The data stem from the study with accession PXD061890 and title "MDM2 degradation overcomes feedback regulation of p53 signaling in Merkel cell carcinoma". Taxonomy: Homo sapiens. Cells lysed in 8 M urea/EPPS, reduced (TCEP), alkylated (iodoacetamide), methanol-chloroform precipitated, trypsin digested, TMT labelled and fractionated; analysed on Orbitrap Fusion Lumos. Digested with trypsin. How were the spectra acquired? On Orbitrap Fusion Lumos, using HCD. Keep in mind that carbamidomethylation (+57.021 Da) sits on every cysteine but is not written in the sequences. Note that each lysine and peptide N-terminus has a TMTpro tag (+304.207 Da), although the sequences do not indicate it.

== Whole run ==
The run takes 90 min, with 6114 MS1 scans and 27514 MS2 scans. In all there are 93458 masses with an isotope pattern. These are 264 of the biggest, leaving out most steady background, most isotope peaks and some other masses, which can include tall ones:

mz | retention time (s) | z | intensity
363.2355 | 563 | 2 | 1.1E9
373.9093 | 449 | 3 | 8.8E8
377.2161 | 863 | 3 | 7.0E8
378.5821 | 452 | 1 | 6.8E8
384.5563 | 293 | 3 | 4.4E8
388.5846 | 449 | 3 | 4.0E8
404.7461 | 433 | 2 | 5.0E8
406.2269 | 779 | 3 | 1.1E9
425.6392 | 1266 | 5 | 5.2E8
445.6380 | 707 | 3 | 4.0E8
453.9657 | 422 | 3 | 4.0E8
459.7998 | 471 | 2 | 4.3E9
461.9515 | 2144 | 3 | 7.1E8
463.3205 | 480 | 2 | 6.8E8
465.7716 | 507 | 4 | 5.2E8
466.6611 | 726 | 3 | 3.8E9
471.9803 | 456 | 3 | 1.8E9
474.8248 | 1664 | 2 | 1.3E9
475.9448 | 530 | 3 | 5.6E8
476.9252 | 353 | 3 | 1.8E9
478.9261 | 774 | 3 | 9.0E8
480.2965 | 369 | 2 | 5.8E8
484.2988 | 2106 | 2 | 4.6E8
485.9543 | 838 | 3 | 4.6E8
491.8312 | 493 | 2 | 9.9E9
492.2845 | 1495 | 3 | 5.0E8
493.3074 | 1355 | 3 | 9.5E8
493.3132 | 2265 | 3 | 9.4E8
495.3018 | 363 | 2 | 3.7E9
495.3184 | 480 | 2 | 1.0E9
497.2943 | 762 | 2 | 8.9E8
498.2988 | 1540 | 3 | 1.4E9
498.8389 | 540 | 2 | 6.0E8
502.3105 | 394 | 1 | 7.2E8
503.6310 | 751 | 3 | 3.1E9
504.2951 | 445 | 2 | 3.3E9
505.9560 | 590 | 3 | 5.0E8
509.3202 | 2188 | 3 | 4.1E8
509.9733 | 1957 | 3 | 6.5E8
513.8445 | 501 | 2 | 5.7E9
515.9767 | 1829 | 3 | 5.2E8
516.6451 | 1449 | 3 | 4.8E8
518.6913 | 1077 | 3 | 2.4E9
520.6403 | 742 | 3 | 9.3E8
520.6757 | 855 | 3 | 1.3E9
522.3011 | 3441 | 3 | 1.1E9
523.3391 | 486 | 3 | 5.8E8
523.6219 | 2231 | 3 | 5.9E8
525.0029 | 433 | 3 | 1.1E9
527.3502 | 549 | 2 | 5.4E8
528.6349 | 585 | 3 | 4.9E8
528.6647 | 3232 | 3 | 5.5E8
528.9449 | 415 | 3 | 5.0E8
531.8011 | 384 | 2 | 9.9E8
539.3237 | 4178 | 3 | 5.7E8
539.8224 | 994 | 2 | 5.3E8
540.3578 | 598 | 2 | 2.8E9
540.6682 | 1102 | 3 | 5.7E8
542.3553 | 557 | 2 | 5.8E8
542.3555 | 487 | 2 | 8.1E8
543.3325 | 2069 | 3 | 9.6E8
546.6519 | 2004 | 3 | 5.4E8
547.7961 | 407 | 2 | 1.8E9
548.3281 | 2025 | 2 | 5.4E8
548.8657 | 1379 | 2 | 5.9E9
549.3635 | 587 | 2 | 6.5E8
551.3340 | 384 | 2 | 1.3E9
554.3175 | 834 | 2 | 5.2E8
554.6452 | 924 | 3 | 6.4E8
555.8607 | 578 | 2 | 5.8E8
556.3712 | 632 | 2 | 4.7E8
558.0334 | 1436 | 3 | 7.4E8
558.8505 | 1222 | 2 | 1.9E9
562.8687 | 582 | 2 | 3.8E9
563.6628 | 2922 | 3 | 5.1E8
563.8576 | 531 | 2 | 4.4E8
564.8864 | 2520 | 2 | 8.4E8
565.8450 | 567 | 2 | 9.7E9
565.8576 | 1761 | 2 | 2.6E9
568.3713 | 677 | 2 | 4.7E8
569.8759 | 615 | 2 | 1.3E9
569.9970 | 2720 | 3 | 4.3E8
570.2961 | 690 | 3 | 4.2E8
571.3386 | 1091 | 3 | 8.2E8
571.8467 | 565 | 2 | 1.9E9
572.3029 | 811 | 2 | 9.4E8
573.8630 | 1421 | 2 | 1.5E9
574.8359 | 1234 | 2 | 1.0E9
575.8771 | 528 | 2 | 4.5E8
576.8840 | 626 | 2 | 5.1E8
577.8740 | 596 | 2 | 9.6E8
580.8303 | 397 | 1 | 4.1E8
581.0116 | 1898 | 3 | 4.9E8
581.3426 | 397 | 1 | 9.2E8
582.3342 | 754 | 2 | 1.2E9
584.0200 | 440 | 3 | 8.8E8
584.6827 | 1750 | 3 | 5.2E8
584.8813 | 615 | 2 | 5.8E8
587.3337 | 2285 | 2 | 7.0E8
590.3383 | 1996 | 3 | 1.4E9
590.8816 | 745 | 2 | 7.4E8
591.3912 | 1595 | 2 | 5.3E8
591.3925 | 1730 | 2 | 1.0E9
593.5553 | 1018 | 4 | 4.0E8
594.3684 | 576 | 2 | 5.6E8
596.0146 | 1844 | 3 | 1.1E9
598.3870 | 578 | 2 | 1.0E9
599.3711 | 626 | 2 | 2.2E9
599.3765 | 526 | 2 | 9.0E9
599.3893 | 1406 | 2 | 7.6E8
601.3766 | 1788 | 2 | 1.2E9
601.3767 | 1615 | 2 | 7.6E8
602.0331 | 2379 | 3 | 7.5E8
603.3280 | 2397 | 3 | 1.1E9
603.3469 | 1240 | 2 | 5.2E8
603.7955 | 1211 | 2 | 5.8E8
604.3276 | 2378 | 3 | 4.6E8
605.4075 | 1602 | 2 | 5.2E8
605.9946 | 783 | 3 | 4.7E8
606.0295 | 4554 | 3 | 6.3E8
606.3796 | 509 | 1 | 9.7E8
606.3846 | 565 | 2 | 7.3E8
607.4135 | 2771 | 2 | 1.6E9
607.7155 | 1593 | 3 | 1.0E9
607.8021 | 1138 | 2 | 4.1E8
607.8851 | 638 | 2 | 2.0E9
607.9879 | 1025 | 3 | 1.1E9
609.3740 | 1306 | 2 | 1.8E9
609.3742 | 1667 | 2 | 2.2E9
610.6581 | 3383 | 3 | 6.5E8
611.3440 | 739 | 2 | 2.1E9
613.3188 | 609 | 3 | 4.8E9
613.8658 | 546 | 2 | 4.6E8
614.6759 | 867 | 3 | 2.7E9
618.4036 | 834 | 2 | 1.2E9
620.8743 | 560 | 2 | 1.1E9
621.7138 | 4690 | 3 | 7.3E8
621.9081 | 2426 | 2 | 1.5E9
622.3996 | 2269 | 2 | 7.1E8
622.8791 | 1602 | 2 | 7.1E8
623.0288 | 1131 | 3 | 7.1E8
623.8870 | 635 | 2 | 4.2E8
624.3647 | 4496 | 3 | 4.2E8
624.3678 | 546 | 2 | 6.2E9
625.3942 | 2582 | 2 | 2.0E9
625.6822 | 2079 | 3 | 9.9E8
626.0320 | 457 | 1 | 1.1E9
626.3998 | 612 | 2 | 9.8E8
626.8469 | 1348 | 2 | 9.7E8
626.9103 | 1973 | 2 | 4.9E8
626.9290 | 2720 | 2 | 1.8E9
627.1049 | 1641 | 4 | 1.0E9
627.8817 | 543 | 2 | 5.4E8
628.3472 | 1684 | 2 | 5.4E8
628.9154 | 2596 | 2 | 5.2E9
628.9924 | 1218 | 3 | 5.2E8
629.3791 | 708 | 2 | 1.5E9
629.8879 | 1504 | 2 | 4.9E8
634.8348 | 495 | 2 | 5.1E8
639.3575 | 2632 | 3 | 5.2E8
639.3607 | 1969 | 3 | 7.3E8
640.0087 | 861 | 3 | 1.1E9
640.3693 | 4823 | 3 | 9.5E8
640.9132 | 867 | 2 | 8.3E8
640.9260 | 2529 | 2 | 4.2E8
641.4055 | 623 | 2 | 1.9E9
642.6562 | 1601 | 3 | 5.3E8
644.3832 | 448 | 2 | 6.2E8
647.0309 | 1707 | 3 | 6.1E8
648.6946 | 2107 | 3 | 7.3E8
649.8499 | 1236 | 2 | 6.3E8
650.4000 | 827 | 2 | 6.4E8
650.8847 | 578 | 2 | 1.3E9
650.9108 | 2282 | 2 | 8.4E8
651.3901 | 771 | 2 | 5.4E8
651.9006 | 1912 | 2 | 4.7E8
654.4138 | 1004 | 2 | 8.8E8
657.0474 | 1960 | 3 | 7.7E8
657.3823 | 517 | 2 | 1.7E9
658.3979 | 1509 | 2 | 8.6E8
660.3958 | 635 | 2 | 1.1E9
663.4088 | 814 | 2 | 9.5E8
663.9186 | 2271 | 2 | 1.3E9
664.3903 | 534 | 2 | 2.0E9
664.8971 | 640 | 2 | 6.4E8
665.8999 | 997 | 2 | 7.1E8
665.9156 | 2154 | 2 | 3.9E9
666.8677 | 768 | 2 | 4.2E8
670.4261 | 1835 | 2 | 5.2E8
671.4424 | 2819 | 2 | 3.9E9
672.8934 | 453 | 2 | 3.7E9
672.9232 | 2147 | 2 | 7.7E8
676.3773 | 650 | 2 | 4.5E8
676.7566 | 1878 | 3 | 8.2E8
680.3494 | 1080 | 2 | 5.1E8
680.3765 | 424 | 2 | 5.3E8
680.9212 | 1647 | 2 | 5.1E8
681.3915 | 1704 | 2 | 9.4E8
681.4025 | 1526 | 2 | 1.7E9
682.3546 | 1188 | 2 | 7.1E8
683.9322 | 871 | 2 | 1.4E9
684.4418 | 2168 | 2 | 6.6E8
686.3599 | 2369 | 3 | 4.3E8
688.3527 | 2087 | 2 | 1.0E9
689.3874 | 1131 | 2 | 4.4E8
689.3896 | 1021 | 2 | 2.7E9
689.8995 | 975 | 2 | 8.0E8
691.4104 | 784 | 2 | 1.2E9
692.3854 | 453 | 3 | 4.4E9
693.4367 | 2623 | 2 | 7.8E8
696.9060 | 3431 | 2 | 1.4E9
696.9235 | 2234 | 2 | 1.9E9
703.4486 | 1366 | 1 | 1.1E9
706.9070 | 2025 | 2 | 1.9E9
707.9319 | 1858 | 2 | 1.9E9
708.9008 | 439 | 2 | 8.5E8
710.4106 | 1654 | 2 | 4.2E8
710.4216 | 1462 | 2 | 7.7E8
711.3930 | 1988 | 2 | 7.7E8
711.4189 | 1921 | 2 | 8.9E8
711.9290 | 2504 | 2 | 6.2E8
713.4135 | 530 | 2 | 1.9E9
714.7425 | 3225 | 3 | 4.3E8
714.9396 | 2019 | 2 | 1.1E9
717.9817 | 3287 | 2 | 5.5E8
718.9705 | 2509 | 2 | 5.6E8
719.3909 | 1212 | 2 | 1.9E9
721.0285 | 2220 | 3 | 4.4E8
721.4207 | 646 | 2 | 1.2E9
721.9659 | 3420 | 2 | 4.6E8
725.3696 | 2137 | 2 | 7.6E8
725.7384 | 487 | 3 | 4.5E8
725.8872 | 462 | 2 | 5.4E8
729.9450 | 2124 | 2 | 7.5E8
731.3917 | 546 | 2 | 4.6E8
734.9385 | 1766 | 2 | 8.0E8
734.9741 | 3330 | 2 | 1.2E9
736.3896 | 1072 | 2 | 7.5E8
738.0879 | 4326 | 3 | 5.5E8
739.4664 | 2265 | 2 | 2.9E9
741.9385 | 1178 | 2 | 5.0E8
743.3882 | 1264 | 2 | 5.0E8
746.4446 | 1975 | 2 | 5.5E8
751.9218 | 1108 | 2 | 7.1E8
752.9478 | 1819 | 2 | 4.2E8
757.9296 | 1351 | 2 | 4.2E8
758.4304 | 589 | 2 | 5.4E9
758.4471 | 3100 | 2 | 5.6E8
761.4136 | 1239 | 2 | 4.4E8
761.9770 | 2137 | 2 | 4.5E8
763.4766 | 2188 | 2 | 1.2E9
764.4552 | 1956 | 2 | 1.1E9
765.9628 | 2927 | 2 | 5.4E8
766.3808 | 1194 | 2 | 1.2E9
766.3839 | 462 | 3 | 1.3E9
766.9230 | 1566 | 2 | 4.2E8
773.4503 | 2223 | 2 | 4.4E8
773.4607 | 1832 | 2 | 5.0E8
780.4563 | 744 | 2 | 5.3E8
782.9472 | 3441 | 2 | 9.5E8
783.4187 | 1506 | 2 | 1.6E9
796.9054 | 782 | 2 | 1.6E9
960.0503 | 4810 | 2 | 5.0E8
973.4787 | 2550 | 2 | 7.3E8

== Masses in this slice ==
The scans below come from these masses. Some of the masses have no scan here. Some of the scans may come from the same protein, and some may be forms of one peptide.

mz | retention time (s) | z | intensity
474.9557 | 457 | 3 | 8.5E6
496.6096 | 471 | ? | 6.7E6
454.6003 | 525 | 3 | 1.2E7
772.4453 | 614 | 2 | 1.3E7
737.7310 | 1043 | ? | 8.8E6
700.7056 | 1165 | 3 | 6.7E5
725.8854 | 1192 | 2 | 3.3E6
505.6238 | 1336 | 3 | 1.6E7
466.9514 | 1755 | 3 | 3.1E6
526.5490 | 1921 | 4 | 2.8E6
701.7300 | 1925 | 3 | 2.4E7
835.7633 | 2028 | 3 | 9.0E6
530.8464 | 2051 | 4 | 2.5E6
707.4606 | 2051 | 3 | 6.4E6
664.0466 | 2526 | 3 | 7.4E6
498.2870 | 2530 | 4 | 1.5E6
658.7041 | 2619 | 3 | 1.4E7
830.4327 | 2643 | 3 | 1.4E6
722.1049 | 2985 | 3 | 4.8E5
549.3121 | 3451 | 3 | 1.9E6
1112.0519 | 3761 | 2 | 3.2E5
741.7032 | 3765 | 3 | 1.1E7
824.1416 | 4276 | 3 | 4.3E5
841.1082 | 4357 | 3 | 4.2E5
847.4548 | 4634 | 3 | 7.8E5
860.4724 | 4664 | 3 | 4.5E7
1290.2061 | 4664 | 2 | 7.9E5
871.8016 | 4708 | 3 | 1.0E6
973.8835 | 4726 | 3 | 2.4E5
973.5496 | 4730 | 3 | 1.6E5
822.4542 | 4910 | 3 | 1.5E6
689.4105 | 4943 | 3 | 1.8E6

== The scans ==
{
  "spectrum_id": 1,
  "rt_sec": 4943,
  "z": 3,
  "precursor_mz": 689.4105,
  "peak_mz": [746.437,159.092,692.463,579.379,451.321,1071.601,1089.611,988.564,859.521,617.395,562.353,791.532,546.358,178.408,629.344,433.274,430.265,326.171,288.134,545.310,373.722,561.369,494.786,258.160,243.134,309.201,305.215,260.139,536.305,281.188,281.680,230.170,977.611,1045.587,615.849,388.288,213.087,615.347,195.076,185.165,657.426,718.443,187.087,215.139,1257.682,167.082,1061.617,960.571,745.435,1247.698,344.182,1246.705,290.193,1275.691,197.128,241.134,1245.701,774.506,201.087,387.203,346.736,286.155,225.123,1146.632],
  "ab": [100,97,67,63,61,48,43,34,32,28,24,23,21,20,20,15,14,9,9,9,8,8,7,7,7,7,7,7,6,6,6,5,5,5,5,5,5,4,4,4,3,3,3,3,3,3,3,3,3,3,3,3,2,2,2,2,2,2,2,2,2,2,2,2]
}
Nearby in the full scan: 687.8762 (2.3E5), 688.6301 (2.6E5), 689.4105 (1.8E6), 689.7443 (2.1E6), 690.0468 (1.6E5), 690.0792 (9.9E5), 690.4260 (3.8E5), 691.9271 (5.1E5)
Potential peptides:
1) QLAELETWVIQK, near certain
From: Histone-lysine N-methyltransferase SETDB1 (SETDB1, Q15047)
Annotated peaks: b4 = 746.437 | imm. W = 159.092 | y3 = 692.463 | y2 = 579.379 | y1 = 451.321 | b7-H2O = 1071.601 | b7 = 1089.611 | b6 = 988.564 | b5 = 859.521 | b3 = 617.395 | y2-NH3 = 562.353 | y4 = 791.532 | b2 = 546.358 | b1 = 433.274 | int LET-H2O = 326.171 | int TW = 288.134 | y2-H2O = 561.369 | int WV-CO = 258.160 | int EL = 243.134 | whole tag = 305.215 | int TW-CO = 260.139 | y2-NH3²⁺ = 281.680 | y5 = 977.611 | a4 = 718.443 | int EL-CO = 215.139 | b8-H2O = 1257.682 | a7 = 1061.617 | a6 = 960.571 | a8 = 1247.698 | int LET = 344.182 | y2²⁺ = 290.193 | b8 = 1275.691 | y4-NH3 = 774.506 | int AE = 201.087 | int TWV = 387.203 | y3²⁺ = 346.736 | int WV = 286.155 | int EL-H2O = 225.123

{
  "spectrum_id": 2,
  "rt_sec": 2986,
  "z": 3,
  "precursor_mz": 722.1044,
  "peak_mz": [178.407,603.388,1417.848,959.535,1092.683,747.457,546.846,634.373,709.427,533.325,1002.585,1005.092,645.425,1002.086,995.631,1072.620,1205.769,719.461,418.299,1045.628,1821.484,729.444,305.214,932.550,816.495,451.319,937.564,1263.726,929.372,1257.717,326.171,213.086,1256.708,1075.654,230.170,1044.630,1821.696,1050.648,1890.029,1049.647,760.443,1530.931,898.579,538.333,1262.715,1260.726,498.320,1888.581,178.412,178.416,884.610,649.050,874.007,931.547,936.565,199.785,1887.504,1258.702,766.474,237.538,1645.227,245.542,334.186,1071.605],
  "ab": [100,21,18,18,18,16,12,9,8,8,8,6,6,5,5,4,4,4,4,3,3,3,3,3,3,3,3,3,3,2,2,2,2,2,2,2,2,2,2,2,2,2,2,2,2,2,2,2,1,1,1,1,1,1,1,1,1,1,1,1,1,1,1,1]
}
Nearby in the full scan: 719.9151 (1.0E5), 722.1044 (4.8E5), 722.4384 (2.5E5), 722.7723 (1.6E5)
Potential peptides:
1) LDTIPDIPPPRPPK, near certain
From: GRB2-associated-binding protein 1 (GAB1, Q13480)
Annotated peaks: y8²⁺ = 603.388 | y10 = 1417.848 | b6 = 959.535 | y7 = 1092.683 | b4 = 747.457 | y7²⁺ = 546.846 | b3 = 634.373 | y10²⁺ = 709.427 | b2 = 533.325 | y3 = 645.425 | y6 = 995.631 | b7 = 1072.620 | y8 = 1205.769 | a4 = 719.461 | b1 = 418.299 | b4-H2O = 729.444 | whole tag = 305.214 | y12²⁺ = 816.495 | y1 = 451.319 | int IPD = 326.171 | int PD = 213.086 | y7-NH3 = 1075.654 | a7 = 1044.630 | b11²⁺ = 760.443 | y11 = 1530.931 | y5 = 898.579 | y7-NH3²⁺ = 538.333 | y6²⁺ = 498.320 | y13²⁺ = 874.007 | a6 = 931.547

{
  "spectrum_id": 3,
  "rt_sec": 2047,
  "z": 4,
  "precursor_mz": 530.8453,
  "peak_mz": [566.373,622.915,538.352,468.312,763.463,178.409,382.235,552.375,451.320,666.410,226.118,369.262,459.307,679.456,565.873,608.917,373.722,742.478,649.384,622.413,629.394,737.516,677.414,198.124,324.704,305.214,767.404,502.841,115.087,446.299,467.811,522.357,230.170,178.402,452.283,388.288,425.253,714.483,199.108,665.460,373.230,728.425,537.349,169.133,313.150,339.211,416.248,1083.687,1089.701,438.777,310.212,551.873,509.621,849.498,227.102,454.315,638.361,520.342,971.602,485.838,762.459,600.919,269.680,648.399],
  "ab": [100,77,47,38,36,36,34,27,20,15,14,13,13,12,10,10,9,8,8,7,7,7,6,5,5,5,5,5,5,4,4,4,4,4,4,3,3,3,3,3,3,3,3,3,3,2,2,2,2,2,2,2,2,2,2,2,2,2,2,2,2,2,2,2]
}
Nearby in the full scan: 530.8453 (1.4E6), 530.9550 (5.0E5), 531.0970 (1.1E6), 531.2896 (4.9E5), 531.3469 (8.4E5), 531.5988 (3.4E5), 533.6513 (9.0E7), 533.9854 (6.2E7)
Potential peptides:
1) KPTPVLLPQSK, near certain
From: Translocation protein SEC63 homolog (SEC63, Q9UGP8)
Annotated peaks: b5²⁺ = 566.373 | b6²⁺ = 622.915 | y2 = 538.352 | b3²⁺ = 468.312 | y4 = 763.463 | y4²⁺ = 382.235 | y1 = 451.320 | y3 = 666.410 | int PQ = 226.118 | b1²⁺ = 369.262 | b3-H2O²⁺ = 459.307 | b7²⁺ = 679.456 | y4-NH3²⁺ = 373.722 | y3-NH3 = 649.384 | b1 = 737.516 | int PQ-CO = 198.124 | y3-H2O²⁺ = 324.704 | whole tag = 305.214 | int PT = 199.108 | y4-H2O²⁺ = 373.230 | int PQS = 313.150 | y5²⁺ = 438.777 | int PVL = 310.212 | y2-H2O = 520.342 | y2²⁺ = 269.680 | y3-H2O = 648.399

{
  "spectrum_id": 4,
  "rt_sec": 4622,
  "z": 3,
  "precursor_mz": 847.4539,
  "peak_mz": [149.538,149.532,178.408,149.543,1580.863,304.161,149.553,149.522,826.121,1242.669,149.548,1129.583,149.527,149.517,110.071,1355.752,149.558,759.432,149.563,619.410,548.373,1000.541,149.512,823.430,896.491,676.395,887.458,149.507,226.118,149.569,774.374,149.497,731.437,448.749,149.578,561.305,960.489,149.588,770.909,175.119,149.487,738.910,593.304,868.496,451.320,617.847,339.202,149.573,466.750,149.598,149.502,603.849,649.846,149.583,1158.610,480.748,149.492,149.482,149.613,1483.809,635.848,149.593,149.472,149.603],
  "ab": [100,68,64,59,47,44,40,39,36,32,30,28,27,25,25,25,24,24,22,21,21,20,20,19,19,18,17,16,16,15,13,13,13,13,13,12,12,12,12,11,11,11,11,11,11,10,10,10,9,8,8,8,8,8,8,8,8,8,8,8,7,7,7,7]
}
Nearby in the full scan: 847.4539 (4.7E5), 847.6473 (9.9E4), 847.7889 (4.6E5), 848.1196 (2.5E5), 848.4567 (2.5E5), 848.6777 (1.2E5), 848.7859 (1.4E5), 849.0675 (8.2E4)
Potential peptides:
1) SINGM(ox)HPQLLELLNQLDER, near certain
From: Hepatocyte growth factor-regulated tyrosine kinase substrate (HGS, O14964)
Annotated peaks: y13 = 1580.863 | y2 = 304.161 | parent-CH4SO³⁺ = 826.121 | y10 = 1242.669 | y9 = 1129.583 | imm. H = 110.071 | y11 = 1355.752 | b5-CH4SO = 759.432 | y8 = 1000.541 | b5 = 823.430 | b6-CH4SO = 896.491 | b4 = 676.395 | y7 = 887.458 | y6 = 774.374 | b6 = 960.489 | b11²⁺ = 770.909 | y1 = 175.119 | b8²⁺ = 593.304 | int PQL = 339.202 | b9²⁺ = 649.846 | b6²⁺ = 480.748 | y12 = 1483.809

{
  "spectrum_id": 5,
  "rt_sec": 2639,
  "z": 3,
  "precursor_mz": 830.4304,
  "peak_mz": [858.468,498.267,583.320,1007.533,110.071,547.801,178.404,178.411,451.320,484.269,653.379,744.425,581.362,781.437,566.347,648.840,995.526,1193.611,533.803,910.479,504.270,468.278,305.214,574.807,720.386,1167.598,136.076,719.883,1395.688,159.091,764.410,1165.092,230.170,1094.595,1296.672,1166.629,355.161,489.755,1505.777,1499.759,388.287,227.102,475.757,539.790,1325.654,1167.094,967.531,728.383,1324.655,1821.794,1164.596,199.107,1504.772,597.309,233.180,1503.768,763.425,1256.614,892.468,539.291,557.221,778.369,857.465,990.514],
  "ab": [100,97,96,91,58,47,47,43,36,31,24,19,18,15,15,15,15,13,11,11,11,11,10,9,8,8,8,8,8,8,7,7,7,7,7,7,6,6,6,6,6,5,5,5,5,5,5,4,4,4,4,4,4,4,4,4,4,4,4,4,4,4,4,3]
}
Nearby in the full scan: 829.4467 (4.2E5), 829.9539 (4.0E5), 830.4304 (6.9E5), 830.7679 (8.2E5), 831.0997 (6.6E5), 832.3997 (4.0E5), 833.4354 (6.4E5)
Potential peptides:
1) YLYNHVAMWPEQSDK, near certain
From: Leucine--tRNA ligase, cytoplasmic (LARS1, Q9P2J5)
Annotated peaks: b4 = 858.468 | b5²⁺ = 498.267 | b7²⁺ = 583.320 | y6 = 1007.533 | imm. H = 110.071 | b6²⁺ = 547.801 | y1 = 451.320 | y3 = 653.379 | b3 = 744.425 | b2 = 581.362 | y4 = 781.437 | y2 = 566.347 | b8²⁺ = 648.840 | b5 = 995.526 | y7 = 1193.611 | y5 = 910.479 | y6²⁺ = 504.270 | b1 = 468.278 | whole tag = 305.214 | b7-NH3²⁺ = 574.807 | imm. Y = 136.076 | y9 = 1395.688 | imm. W = 159.091 | y4-NH3 = 764.410 | b6 = 1094.595 | b8 = 1296.672 | int PEQ = 355.161 | b5-NH3²⁺ = 489.755 | int PE = 227.102 | y8 isotope = 1325.654 | a5 = 967.531 | y8 = 1324.655 | int PE-CO = 199.107 | y7²⁺ = 597.309 | y4-H2O = 763.425 | y5-H2O = 892.468 | b6-NH3²⁺ = 539.291 | int PEQSD = 557.221 | y6-NH3 = 990.514

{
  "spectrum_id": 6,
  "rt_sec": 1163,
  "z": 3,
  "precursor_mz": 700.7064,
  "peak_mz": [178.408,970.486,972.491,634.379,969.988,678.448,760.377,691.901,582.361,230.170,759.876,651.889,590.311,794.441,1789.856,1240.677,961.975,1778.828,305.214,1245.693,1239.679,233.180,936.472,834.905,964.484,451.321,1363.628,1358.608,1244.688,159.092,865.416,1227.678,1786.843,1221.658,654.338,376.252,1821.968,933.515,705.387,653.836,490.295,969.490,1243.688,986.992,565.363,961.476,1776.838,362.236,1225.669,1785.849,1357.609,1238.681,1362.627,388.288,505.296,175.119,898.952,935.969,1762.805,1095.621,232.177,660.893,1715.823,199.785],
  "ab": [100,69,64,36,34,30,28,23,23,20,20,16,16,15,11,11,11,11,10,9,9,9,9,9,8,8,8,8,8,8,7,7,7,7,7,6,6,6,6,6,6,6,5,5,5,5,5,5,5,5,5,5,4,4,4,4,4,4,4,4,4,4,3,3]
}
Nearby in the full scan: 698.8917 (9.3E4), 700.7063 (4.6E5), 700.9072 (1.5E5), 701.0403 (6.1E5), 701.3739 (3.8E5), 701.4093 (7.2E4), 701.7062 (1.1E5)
Potential peptides:
1) GQTNCWVRPDMK, very likely
From: Leucine--tRNA ligase, cytoplasmic (LARS1, Q9P2J5)
Annotated peaks: b10²⁺ isotope = 760.377 | y2 = 582.361 | b10²⁺ = 759.876 | y4 = 794.441 | whole tag = 305.214 | y1 = 451.321 | imm. W = 159.092 | b5 = 865.416 | b8²⁺ isotope = 654.338 | y5-NH3 = 933.515 | b4 = 705.387 | b8²⁺ = 653.836 | b2 = 490.295 | b1 = 362.236

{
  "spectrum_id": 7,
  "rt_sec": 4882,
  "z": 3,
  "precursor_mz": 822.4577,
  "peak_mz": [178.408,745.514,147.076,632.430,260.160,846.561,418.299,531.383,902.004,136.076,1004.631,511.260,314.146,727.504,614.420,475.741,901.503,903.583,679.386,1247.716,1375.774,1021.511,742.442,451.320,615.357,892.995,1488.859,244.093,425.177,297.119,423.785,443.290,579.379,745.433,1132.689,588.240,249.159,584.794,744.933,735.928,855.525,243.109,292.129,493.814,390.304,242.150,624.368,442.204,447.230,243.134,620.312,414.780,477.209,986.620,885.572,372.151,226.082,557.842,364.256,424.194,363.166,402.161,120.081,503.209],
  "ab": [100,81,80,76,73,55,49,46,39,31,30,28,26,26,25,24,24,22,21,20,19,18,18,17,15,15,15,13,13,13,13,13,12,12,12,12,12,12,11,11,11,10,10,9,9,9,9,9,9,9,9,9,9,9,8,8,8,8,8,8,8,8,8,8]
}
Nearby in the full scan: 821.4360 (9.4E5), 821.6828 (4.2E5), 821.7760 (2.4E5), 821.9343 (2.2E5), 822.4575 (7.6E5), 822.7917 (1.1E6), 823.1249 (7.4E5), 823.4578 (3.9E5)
Potential peptides:
1) IITITGTQDQIQNAQYLLQ, near certain
From: Heterogeneous nuclear ribonucleoprotein K (HNRNPK, P61978)
Annotated peaks: b4 = 745.514 | y1 = 147.076 | b3 = 632.430 | y2 = 260.160 | b5 = 846.561 | b1 = 418.299 | b2 = 531.383 | imm. Y = 136.076 | b7 = 1004.631 | int QNA = 314.146 | b4-H2O = 727.504 | b3-H2O = 614.420 | b6 = 903.583 | b9 = 1247.716 | b10 = 1375.774 | b11 = 1488.859 | int QD = 244.093 | b8 = 1132.689 | int QN = 243.109 | int QY = 292.129 | a1 = 390.304 | y2-H2O = 242.150 | int QNAQ = 442.204 | y2-NH3 = 243.134 | int NAQY = 477.209 | b7-H2O = 986.620 | b6-H2O = 885.572 | int QDQ = 372.151 | int AQY = 363.166 | int GTQD = 402.161

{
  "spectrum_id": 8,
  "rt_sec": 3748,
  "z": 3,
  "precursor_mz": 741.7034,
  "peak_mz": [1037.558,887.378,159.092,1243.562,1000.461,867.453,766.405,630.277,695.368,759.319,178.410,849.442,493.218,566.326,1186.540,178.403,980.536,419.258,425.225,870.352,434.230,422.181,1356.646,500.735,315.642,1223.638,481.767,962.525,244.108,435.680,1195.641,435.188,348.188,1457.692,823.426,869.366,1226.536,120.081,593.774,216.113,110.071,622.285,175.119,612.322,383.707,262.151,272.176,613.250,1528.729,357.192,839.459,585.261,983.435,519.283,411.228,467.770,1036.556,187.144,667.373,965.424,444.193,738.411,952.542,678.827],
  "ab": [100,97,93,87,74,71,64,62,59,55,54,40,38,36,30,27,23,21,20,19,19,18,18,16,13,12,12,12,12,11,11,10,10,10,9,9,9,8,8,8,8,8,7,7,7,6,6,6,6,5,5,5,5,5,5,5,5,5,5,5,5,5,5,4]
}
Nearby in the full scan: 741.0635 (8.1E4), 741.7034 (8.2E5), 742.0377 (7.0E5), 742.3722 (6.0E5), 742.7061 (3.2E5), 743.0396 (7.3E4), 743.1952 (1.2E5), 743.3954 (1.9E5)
Potential peptides:
1) NFEATLGWLQEHACSR, near certain
From: Leucine--tRNA ligase, cytoplasmic (LARS1, Q9P2J5)
Annotated peaks: b7 = 1037.558 | y7 = 887.378 | imm. W = 159.092 | y10 = 1243.562 | y8 = 1000.461 | b5 = 867.453 | b4 = 766.405 | y5 = 630.277 | b3 = 695.368 | y6 = 759.319 | b5-H2O = 849.442 | y4 = 493.218 | b2 = 566.326 | y9 = 1186.540 | b6 = 980.536 | b1 = 419.258 | y7-NH3 = 870.352 | y3 = 422.181 | y11 = 1356.646 | y8²⁺ = 500.735 | y5²⁺ = 315.642 | b8 = 1223.638 | b6-H2O = 962.525 | int GW = 244.108 | y7-NH3²⁺ = 435.680 | a8 = 1195.641 | y7-H2O²⁺ = 435.188 | y12 = 1457.692 | y7-H2O = 869.366 | y10-NH3 = 1226.536 | imm. F = 120.081 | y9²⁺ = 593.774 | int GW-CO = 216.113 | imm. H = 110.071 | y10²⁺ = 622.285 | y1 = 175.119 | y2 = 262.151 | y5-NH3 = 613.250 | y13 = 1528.729 | int LGW = 357.192 | a5 = 839.459 | y9-NH3²⁺ = 585.261 | y8-NH3 = 983.435 | a3 = 667.373 | y7²⁺ = 444.193 | a4 = 738.411 | a6 = 952.542 | y11²⁺ = 678.827

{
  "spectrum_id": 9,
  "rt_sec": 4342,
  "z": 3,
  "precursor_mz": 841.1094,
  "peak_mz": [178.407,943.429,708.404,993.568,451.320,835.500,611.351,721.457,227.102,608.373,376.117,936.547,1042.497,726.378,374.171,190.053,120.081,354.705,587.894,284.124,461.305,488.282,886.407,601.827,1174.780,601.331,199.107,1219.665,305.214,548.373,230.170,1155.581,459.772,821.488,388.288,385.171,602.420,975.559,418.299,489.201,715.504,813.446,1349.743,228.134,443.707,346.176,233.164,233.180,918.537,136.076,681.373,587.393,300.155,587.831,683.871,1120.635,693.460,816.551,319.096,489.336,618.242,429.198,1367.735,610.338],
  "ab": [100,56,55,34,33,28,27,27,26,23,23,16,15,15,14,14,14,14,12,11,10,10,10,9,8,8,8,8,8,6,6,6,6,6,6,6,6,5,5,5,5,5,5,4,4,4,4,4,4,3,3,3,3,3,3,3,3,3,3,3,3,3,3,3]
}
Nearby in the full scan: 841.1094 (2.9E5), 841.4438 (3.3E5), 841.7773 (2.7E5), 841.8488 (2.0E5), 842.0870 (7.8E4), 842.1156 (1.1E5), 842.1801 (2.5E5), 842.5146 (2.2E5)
Potential peptides:
1) GVFINTGPEFLVGCDCK, near certain
From: Histone-lysine N-methyltransferase SETDB1 (SETDB1, Q15047)
Annotated peaks: y5 = 943.429 | b7 = 993.568 | y1 = 451.320 | b5 = 835.500 | y2 = 611.351 | b4 = 721.457 | int PE = 227.102 | b3 = 608.373 | b6 = 936.547 | y6 = 1042.497 | y3 = 726.378 | int PEF = 374.171 | imm. F = 120.081 | int GPE = 284.124 | b2 = 461.305 | y4 = 886.407 | int PE-CO = 199.107 | b9 = 1219.665 | whole tag = 305.214 | y7 = 1155.581 | int TGPE = 385.171 | b7-H2O = 975.559 | int IN = 228.134 | y4²⁺ = 443.707 | b6-H2O = 918.537 | a4 = 693.460

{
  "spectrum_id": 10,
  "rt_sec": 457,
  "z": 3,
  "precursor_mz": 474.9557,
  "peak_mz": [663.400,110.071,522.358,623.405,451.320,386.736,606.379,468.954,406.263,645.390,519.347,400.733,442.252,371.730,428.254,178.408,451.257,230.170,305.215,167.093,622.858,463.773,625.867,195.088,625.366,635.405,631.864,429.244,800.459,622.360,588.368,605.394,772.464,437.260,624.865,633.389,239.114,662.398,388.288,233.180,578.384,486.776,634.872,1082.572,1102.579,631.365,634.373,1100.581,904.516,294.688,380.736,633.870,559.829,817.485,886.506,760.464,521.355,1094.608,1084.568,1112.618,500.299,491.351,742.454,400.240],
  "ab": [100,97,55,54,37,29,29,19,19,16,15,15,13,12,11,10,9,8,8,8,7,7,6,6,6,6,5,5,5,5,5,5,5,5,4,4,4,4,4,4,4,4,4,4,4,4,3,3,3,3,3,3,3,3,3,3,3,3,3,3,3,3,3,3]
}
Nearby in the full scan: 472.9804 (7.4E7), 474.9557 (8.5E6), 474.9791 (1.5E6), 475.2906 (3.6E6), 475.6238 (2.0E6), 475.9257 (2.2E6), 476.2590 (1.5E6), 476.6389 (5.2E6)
Potential peptides:
1) TLSGHTAK, near certain
From: Gem-associated protein 5 (GEMIN5, Q8TEQ6)
Annotated peaks: b4 = 663.400 | imm. H = 110.071 | y2 = 522.358 | y3 = 623.405 | y1 = 451.320 | b3 = 606.379 | parent-H2O³⁺ = 468.954 | b1 = 406.263 | b4-H2O = 645.390 | b2 = 519.347 | b5²⁺ = 400.733 | b6-H2O²⁺ = 442.252 | y4-H2O²⁺ = 371.730 | b6²⁺ = 451.257 | whole tag = 305.215 | int GH-CO = 167.093 | int GH = 195.088 | a4 = 635.405 | b5 = 800.459 | b3-H2O = 588.368 | y3-H2O = 605.394 | a5 = 772.464 | int HT = 239.114 | a3 = 578.384 | b7²⁺ = 486.776 | y6 = 904.516 | y4²⁺ = 380.736 | y5 = 817.485 | y6-H2O = 886.506 | y4 = 760.464 | y7-H2O²⁺ = 500.299 | a2 = 491.351 | y4-H2O = 742.454 | y5-H2O²⁺ = 400.240

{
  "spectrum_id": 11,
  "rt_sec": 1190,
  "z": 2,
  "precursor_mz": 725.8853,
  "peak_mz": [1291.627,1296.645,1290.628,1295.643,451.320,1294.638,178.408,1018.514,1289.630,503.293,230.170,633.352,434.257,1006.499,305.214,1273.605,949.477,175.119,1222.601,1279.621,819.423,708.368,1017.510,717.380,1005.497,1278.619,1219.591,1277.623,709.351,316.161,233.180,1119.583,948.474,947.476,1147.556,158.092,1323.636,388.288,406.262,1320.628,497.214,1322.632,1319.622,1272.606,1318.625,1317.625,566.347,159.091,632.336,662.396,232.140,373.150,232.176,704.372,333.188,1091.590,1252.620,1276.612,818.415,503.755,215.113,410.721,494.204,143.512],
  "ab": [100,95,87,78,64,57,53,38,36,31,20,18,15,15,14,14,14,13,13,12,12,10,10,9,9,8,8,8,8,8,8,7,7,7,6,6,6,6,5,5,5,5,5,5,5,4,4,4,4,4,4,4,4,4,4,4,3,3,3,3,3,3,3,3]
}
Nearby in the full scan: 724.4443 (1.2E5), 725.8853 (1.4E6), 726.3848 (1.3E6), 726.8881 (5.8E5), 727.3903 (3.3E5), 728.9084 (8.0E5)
Potential peptides:
1) EAQWEGLTGR, near certain
From: Glutamate receptor ionotropic, kainate 3 (GRIK3, Q13003)
Annotated peaks: y5 = 503.293 | b3 = 633.352 | b1 = 434.257 | whole tag = 305.214 | y1 = 175.119 | y9 = 1017.510 | b6 = 1005.497 | y3-NH3 = 316.161 | b5 = 948.474 | y1-NH3 = 158.092 | a1 = 406.262 | imm. W = 159.091 | y6 = 632.336 | y2 = 232.140 | y3 = 333.188 | y7 = 818.415 | y2-NH3 = 215.113

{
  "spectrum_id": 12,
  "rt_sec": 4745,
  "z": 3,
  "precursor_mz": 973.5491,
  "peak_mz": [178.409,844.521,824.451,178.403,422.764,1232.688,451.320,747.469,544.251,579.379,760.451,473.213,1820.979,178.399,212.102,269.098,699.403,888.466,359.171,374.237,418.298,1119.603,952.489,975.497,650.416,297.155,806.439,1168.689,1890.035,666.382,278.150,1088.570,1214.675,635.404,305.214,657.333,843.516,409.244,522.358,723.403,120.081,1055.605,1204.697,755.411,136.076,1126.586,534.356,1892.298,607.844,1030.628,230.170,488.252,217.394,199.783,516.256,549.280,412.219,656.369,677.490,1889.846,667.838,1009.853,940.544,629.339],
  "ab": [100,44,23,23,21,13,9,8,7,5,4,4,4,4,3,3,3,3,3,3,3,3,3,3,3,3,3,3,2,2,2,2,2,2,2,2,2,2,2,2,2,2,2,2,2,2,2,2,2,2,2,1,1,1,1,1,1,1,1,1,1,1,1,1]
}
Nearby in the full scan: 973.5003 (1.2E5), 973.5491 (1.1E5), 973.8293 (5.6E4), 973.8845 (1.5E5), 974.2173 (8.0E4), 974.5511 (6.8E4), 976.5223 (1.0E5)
Potential peptides:
1) M(ox)TLGTPPTLPNFNALSVPPAGAK, near certain
From: SCY1-like protein 2 (SCYL2, Q6P3W7)
Annotated peaks: y6 = 844.521 | b5 = 824.451 | y6²⁺ = 422.764 | b9 = 1232.688 | y1 = 451.320 | y5 = 747.469 | int PNFNA = 544.251 | y3 = 579.379 | b5-CH4SO = 760.451 | int PNFN = 473.213 | int PNF = 359.171 | y5²⁺ = 374.237 | b8 = 1119.603 | y4 = 650.416 | int PAGA = 297.155 | b5-H2O = 806.439 | b9-CH4SO = 1168.689 | b3 = 666.382 | b9-H2O = 1214.675 | whole tag = 305.214 | int PNFNAL = 657.333 | int PPTL = 409.244 | y2 = 522.358 | b4 = 723.403 | imm. F = 120.081 | b8-CH4SO = 1055.605 | a9 = 1204.697 | y8 = 1030.628

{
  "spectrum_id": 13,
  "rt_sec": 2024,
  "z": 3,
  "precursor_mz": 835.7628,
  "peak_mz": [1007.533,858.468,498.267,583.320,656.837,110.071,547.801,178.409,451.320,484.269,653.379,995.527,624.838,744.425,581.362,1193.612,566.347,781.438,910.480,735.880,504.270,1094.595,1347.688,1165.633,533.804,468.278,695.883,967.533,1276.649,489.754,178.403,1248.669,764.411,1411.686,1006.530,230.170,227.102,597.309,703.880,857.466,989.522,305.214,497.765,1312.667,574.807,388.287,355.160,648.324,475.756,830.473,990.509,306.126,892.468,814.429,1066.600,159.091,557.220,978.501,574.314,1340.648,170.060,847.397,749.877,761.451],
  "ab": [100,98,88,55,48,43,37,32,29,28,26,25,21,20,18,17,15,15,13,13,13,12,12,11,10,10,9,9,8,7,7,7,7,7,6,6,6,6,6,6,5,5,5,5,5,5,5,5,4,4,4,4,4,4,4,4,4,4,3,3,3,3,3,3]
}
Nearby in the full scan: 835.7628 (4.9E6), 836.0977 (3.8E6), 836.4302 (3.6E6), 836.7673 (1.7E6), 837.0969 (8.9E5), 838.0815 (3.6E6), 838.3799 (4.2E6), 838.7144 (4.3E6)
Compared with scan 5, this peptide measures about 16.00 Da heavier. Shared peaks include that scan's y2, y3, y4, y5, y6, y6²⁺, y7 and y7²⁺. Moved by the same mass, divided by the ion's charge: that scan's b8 to 1312.667, b8²⁺ to 656.837, y8 to 1340.648, y9 to 1411.686.
Potential peptides:
1) YLYNHVAM(ox)WPEQSDK, near certain
From: Leucine--tRNA ligase, cytoplasmic (LARS1, Q9P2J5)
Annotated peaks: y6 = 1007.533 | b4 = 858.468 | b5²⁺ = 498.267 | b7²⁺ = 583.320 | b8²⁺ = 656.837 | imm. H = 110.071 | b6²⁺ = 547.801 | y1 = 451.320 | y3 = 653.379 | b5 = 995.527 | b3 = 744.425 | b2 = 581.362 | y7 = 1193.612 | y2 = 566.347 | y4 = 781.438 | y5 = 910.480 | y6²⁺ = 504.270 | b6 = 1094.595 | y9-CH4SO = 1347.688 | b7 = 1165.633 | b1 = 468.278 | a5 = 967.533 | y8-CH4SO = 1276.649 | b5-NH3²⁺ = 489.754 | b8-CH4SO = 1248.669 | y4-NH3 = 764.411 | y9 = 1411.686 | int PE = 227.102 | y7²⁺ = 597.309 | y6-H2O = 989.522 | whole tag = 305.214 | b8 = 1312.667 | b7-NH3²⁺ = 574.807 | int PEQ = 355.160 | b8-NH3²⁺ = 648.324 | a4 = 830.473 | y6-NH3 = 990.509 | y5-H2O = 892.468 | parent-CH4SO³⁺ = 814.429 | a6 = 1066.600 | imm. W = 159.091 | int PEQSD = 557.220 | b5-NH3 = 978.501 | b7-H2O²⁺ = 574.314 | y8 = 1340.648 | b9²⁺ = 749.877

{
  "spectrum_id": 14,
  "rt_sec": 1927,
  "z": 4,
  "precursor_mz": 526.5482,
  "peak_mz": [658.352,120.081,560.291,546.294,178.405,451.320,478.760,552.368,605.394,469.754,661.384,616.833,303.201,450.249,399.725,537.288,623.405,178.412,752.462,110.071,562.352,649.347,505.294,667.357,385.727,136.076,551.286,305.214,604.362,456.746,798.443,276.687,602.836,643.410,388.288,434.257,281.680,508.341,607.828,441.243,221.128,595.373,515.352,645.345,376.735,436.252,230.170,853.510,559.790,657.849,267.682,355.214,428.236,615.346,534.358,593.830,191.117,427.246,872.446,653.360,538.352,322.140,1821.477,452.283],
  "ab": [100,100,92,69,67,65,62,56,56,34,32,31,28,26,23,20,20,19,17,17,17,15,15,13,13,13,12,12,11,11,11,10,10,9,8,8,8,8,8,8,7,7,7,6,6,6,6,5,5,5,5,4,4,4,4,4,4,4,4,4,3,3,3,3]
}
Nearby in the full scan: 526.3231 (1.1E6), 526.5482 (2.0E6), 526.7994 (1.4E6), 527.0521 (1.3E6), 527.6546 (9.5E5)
Potential peptides:
1) EAVGHTGYLTFATK, near certain
From: tRNA (adenine(58)-N(1))-methyltransferase catalytic subunit TRMT61A (TRMT61A, Q96FX7)
Annotated peaks: b10-H2O²⁺ = 658.352 | imm. F = 120.081 | b8²⁺ = 560.291 | y1 = 451.320 | b7²⁺ = 478.760 | y2 = 552.368 | y3-H2O = 605.394 | b7-H2O²⁺ = 469.754 | b4 = 661.384 | b9²⁺ = 616.833 | y3-H2O²⁺ = 303.201 | b6²⁺ = 450.249 | b5²⁺ = 399.725 | y3 = 623.405 | y4-H2O = 752.462 | imm. H = 110.071 | b2 = 505.294 | b10²⁺ = 667.357 | imm. Y = 136.076 | b8-H2O²⁺ = 551.286 | whole tag = 305.214 | b3 = 604.362 | b5 = 798.443 | y2²⁺ = 276.687 | b1 = 434.257 | b9-H2O²⁺ = 607.828 | b6-H2O²⁺ = 441.243 | y4-H2O²⁺ = 376.735 | y5-H2O = 853.510 | y2-H2O²⁺ = 267.682 | y2-H2O = 534.358 | int TGY = 322.140

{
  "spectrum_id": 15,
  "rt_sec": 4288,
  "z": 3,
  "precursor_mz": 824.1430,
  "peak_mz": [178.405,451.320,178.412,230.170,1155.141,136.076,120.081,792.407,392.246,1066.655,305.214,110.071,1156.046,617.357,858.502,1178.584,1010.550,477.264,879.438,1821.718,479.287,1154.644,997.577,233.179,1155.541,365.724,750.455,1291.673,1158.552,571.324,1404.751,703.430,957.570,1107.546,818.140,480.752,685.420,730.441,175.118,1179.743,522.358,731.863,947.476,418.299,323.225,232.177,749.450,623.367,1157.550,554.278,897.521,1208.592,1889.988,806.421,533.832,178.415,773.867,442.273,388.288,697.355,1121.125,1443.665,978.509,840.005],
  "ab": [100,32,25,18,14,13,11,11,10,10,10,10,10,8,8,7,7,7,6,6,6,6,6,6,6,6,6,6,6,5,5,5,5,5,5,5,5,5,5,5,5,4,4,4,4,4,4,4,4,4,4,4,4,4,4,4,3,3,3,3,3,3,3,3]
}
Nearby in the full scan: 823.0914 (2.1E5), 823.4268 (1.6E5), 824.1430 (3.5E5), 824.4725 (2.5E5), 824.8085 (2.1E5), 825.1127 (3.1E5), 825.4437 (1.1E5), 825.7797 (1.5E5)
Potential peptides: none found

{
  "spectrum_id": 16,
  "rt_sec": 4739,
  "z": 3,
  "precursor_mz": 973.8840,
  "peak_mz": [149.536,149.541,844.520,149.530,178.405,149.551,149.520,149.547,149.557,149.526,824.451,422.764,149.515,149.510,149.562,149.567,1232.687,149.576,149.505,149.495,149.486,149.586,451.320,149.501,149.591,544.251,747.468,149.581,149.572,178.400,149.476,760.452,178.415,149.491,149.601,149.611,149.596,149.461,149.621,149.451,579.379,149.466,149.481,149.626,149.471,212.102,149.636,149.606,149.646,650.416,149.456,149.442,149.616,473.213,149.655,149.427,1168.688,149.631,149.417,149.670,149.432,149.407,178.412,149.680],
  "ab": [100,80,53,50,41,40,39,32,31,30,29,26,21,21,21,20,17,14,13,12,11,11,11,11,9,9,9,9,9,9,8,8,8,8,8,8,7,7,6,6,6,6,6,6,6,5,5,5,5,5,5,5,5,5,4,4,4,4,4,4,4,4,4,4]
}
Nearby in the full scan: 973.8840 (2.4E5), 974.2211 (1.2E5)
Potential peptides:
1) M(ox)TLGTPPTLPNFNALSVPPAGAK via the M+1 peak, very likely
From: SCY1-like protein 2 (SCYL2, Q6P3W7)
Annotated peaks: y6 = 844.520 | b5 = 824.451 | y6²⁺ = 422.764 | b9 = 1232.687 | y1 = 451.320 | y5 = 747.468 | b5-CH4SO = 760.452 | y3 = 579.379 | y4 = 650.416 | b9-CH4SO = 1168.688

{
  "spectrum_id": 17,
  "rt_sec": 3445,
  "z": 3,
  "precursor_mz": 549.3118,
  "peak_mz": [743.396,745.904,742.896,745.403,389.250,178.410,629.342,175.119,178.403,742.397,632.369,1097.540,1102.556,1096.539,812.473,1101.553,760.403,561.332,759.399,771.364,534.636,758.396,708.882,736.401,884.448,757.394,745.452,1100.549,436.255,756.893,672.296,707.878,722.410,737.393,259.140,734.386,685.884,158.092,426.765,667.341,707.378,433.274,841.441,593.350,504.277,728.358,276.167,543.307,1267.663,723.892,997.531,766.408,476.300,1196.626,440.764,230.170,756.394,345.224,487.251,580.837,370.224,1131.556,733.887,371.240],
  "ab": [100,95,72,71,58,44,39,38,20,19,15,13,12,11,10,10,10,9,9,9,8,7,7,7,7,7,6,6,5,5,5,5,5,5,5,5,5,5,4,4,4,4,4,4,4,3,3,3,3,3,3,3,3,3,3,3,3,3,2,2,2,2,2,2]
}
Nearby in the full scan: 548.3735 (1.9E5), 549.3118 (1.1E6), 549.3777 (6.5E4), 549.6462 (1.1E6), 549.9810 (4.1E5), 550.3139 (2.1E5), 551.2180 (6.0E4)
Potential peptides: unidentified

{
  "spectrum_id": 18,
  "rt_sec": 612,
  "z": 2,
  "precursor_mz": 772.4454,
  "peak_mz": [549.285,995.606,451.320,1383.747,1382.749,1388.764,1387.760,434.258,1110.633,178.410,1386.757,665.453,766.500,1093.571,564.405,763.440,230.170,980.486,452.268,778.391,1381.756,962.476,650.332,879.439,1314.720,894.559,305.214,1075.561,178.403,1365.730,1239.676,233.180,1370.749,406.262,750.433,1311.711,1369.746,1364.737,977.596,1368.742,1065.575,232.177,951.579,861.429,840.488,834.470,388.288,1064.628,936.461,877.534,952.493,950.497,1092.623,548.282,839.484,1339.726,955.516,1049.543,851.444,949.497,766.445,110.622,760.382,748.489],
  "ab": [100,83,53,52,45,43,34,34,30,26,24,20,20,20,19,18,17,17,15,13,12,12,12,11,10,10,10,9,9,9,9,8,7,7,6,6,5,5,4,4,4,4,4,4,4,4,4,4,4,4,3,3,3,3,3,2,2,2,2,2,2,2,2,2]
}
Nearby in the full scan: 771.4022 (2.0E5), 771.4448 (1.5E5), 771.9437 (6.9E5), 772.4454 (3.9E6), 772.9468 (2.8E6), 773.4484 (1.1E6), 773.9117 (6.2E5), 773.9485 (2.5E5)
Potential peptides:
1) EN(deam)TQTTIK, near certain
From: Heterogeneous nuclear ribonucleoprotein K (HNRNPK, P61978)
Annotated peaks: b2 = 549.285 | y6 = 995.606 | y1 = 451.320 | b1 = 434.258 | y7 = 1110.633 | y3 = 665.453 | y4 = 766.500 | b7 = 1093.571 | y2 = 564.405 | parent-H2O²⁺ = 763.440 | b6 = 980.486 | b4 = 778.391 | b6-H2O = 962.476 | b3 = 650.332 | b5 = 879.439 | y5 = 894.559 | whole tag = 305.214 | b7-H2O = 1075.561 | a1 = 406.262 | y6-H2O = 977.596 | a7 = 1065.575 | b5-H2O = 861.429 | y5-NH3 = 877.534 | a6 = 952.493 | y7-H2O = 1092.623 | a5 = 851.444 | b4-H2O = 760.382 | y4-H2O = 748.489

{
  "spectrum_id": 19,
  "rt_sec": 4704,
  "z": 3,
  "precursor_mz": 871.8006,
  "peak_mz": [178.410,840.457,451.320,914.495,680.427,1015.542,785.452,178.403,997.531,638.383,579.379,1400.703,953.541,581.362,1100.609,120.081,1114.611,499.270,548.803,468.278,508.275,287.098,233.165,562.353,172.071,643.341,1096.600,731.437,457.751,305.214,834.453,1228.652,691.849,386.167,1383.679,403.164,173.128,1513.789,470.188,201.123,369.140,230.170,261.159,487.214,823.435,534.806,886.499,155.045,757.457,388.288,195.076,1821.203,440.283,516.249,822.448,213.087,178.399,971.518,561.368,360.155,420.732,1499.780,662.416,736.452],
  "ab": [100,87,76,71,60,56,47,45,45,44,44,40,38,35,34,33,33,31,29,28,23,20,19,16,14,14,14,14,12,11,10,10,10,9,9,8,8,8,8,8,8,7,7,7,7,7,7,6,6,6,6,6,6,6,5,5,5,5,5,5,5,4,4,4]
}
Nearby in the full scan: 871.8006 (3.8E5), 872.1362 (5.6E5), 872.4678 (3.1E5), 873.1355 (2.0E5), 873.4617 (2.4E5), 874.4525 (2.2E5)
Potential peptides:
1) YIGFETVNGDIFICTQK, near certain
From: Leucine--tRNA ligase, cytoplasmic (LARS1, Q9P2J5)
Annotated peaks: y4 = 840.457 | y1 = 451.320 | b5 = 914.495 | y3 = 680.427 | b6 = 1015.542 | b4 = 785.452 | b6-H2O = 997.531 | b3 = 638.383 | y2 = 579.379 | b10 = 1400.703 | y5 = 953.541 | b2 = 581.362 | y6 = 1100.609 | imm. F = 120.081 | b7 = 1114.611 | b1 = 468.278 | int NGD = 287.098 | int IF-CO = 233.165 | y2-NH3 = 562.353 | int NG = 172.071 | b7-H2O = 1096.600 | whole tag = 305.214 | b8 = 1228.652 | int VNGD = 386.167 | b10-NH3 = 1383.679 | int TV-CO = 173.128 | b11 = 1513.789 | int TV = 201.123 | int IF = 261.159 | y4-NH3 = 823.435 | a5 = 886.499 | a4 = 757.457 | a1 = 440.283 | y4-H2O = 822.448 | y2-H2O = 561.368 | y4²⁺ = 420.732 | y10 = 1499.780 | y3-H2O = 662.416

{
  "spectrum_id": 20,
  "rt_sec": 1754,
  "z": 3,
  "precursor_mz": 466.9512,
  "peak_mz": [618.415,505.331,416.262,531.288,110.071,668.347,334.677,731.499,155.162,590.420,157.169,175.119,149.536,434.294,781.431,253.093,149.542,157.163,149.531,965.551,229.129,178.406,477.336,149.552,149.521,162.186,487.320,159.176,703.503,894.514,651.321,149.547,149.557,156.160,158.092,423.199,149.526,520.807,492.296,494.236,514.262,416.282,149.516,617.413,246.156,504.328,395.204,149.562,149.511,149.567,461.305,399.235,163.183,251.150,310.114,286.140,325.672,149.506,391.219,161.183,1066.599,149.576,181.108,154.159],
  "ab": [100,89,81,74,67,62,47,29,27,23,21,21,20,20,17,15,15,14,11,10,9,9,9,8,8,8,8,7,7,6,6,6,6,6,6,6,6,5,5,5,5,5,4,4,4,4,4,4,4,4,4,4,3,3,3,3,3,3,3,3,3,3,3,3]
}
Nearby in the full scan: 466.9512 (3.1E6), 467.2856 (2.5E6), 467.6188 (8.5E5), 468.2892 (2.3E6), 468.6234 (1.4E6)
Potential peptides:
1) TVLVADHLAR, very likely
From: DALR anticodon-binding domain-containing protein 3 (DALRD3, Q5D0E6)
Annotated peaks: b3 = 618.415 | b2 = 505.331 | imm. H = 110.071 | a3 = 590.420 | y1 = 175.119 | y7 = 781.431 | y2-NH3 = 229.129 | a2 = 477.336 | b2-H2O = 487.320 | y8 = 894.514 | y1-NH3 = 158.092 | int VADH = 423.199 | b7²⁺ = 520.807 | y2 = 246.156 | int VAD = 286.140 | y7²⁺ = 391.219

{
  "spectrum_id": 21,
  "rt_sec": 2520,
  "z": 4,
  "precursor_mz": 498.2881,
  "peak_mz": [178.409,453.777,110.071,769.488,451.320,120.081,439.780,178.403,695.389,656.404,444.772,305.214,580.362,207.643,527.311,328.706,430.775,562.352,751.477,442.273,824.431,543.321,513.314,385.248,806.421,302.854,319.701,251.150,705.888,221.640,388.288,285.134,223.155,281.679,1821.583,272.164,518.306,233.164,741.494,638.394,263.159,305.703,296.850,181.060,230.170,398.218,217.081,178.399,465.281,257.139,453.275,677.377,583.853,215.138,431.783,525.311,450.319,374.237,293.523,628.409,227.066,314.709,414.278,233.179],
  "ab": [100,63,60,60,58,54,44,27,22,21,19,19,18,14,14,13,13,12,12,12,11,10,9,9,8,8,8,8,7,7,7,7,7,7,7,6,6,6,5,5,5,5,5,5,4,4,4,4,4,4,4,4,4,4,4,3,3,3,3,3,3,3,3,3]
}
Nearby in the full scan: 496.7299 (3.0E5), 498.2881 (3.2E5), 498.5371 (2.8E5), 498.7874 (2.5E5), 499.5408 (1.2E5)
Potential peptides:
1) HTLLHFLEDEK, near certain
From: Translocation protein SEC63 homolog (SEC63, Q9UGP8)
Annotated peaks: b5²⁺ = 453.777 | imm. H = 110.071 | b4 = 769.488 | y1 = 451.320 | imm. F = 120.081 | y3 = 695.389 | b3 = 656.404 | b5-H2O²⁺ = 444.772 | whole tag = 305.214 | y2 = 580.362 | b6²⁺ = 527.311 | b3²⁺ = 328.706 | y2-H2O = 562.352 | b4-H2O = 751.477 | b1 = 442.273 | y4 = 824.431 | b2 = 543.321 | b4²⁺ = 385.248 | y4-H2O = 806.421 | b5³⁺ = 302.854 | b3-H2O²⁺ = 319.701 | int LH = 251.150 | b9²⁺ = 705.888 | b1²⁺ = 221.640 | int HF = 285.134 | int LH-CO = 223.155 | y2-H2O²⁺ = 281.679 | b2²⁺ = 272.164 | b6-H2O²⁺ = 518.306 | a4 = 741.494 | b3-H2O = 638.394 | b2-H2O²⁺ = 263.159 | int LHF = 398.218 | int TLLH = 465.281 | int HF-CO = 257.139 | y3-H2O = 677.377 | b7²⁺ = 583.853 | int TL = 215.138 | b2-H2O = 525.311 | a3 = 628.409 | a1 = 414.278

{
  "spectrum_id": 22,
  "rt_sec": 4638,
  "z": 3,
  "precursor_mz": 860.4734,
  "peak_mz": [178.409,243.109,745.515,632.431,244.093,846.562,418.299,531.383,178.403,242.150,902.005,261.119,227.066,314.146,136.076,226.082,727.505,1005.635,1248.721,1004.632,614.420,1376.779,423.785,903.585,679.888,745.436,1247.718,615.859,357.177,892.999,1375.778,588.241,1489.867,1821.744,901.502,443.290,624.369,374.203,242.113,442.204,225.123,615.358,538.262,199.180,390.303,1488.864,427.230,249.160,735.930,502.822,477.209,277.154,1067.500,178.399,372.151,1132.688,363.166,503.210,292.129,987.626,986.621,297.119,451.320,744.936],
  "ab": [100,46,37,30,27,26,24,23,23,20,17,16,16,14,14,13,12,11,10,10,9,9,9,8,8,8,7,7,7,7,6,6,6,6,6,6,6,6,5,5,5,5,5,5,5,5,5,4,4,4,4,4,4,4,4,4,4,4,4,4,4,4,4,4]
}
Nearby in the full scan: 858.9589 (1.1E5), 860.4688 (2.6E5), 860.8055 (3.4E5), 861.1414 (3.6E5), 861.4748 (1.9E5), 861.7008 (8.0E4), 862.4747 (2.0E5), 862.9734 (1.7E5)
Relative to scan 7, this peptide measures about 114.05 Da heavier. The peaks in common include that scan's b4, b5, b6, b7, b8, b9, b10 and b11. Moved by the same mass: scan 7's y1 to 261.119 (y2 here), y2 to 374.203 (y3 here).
Potential peptides:
1) IITITGTQDQIQNAQYLLQN, near certain
From: Heterogeneous nuclear ribonucleoprotein K (HNRNPK, P61978)
Annotated peaks: y2-H2O = 243.109 | b4 = 745.515 | b3 = 632.431 | y2-NH3 = 244.093 | b5 = 846.562 | b1 = 418.299 | b2 = 531.383 | y2 = 261.119 | int QNA = 314.146 | imm. Y = 136.076 | b4-H2O = 727.505 | b7 isotope = 1005.635 | b9 isotope = 1248.721 | b7 = 1004.632 | b3-H2O = 614.420 | b10 isotope = 1376.779 | b6 = 903.585 | b9 = 1247.718 | y3-NH3 = 357.177 | b10 = 1375.778 | b11 isotope = 1489.867 | y3 = 374.203 | int QNAQ = 442.204 | a1 = 390.303 | b11 = 1488.864 | int IQNA = 427.230 | int NAQY = 477.209 | int QDQ = 372.151 | b8 = 1132.688 | int AQY = 363.166 | b7-H2O isotope = 987.626 | b7-H2O = 986.621

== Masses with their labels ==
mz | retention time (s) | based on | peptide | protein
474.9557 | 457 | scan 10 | TLSGHTAK | GEMIN5
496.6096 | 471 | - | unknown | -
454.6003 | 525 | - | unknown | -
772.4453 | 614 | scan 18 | EN(deam)TQTTIK | HNRNPK
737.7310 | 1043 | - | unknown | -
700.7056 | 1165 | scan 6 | GQTNCWVRPDMK | LARS1
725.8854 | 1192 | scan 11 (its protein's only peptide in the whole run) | EAQWEGLTGR | GRIK3 (rests on one peptide)
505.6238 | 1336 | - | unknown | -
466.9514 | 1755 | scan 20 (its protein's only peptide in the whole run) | TVLVADHLAR | DALRD3 (rests on one peptide)
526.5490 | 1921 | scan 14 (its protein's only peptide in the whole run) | EAVGHTGYLTFATK | TRMT61A (rests on one peptide)
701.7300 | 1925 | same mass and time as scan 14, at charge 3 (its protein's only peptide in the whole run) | EAVGHTGYLTFATK | TRMT61A (rests on one peptide)
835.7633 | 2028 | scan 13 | YLYNHVAM(ox)WPEQSDK | LARS1
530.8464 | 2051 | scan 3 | KPTPVLLPQSK | SEC63
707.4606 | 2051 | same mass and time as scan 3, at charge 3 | KPTPVLLPQSK | SEC63
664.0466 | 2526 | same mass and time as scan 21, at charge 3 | HTLLHFLEDEK | SEC63
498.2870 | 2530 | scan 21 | HTLLHFLEDEK | SEC63
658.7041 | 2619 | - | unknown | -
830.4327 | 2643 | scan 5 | YLYNHVAMWPEQSDK | LARS1
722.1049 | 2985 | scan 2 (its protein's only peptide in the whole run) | LDTIPDIPPPRPPK | GAB1 (rests on one peptide)
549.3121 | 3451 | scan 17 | unknown | -
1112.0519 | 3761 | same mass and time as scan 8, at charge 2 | NFEATLGWLQEHACSR | LARS1
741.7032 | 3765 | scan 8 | NFEATLGWLQEHACSR | LARS1
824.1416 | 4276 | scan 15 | unknown | -
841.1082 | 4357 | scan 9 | GVFINTGPEFLVGCDCK | SETDB1
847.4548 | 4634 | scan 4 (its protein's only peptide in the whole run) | SINGM(ox)HPQLLELLNQLDER | HGS (rests on one peptide)
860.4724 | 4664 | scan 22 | IITITGTQDQIQNAQYLLQN | HNRNPK
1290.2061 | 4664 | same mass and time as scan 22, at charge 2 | IITITGTQDQIQNAQYLLQN | HNRNPK
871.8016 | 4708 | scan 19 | YIGFETVNGDIFICTQK | LARS1
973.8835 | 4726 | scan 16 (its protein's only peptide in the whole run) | M(ox)TLGTPPTLPNFNALSVPPAGAK via the M+1 peak | SCYL2 (rests on one peptide)
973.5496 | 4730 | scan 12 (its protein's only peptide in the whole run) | M(ox)TLGTPPTLPNFNALSVPPAGAK | SCYL2 (rests on one peptide)
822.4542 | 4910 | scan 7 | IITITGTQDQIQNAQYLLQ | HNRNPK
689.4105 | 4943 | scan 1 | QLAELETWVIQK | SETDB1

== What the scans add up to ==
- Scans 1 and 9: 2 peptides of Histone-lysine N-methyltransferase SETDB1 (SETDB1, Q15047). These scans cover residues 60-71 and 716-732 of its 1291 residues.
- Scans 3 and 21: 2 peptides of Translocation protein SEC63 homolog (SEC63, Q9UGP8). These scans cover residues 421-431 and 535-545 of its 760 residues.
- Scans 5, 6, 8, 13 and 19: 4 peptides of Leucine--tRNA ligase, cytoplasmic (LARS1, Q9P2J5). These scans cover residues 301-329, 560-575 and 685-699 of its 1176 residues.
- Scans 7, 18 and 22: 3 peptides of Heterogeneous nuclear ribonucleoprotein K (HNRNPK, P61978). These scans cover residues 172-179 and 434-453 of its 463 residues.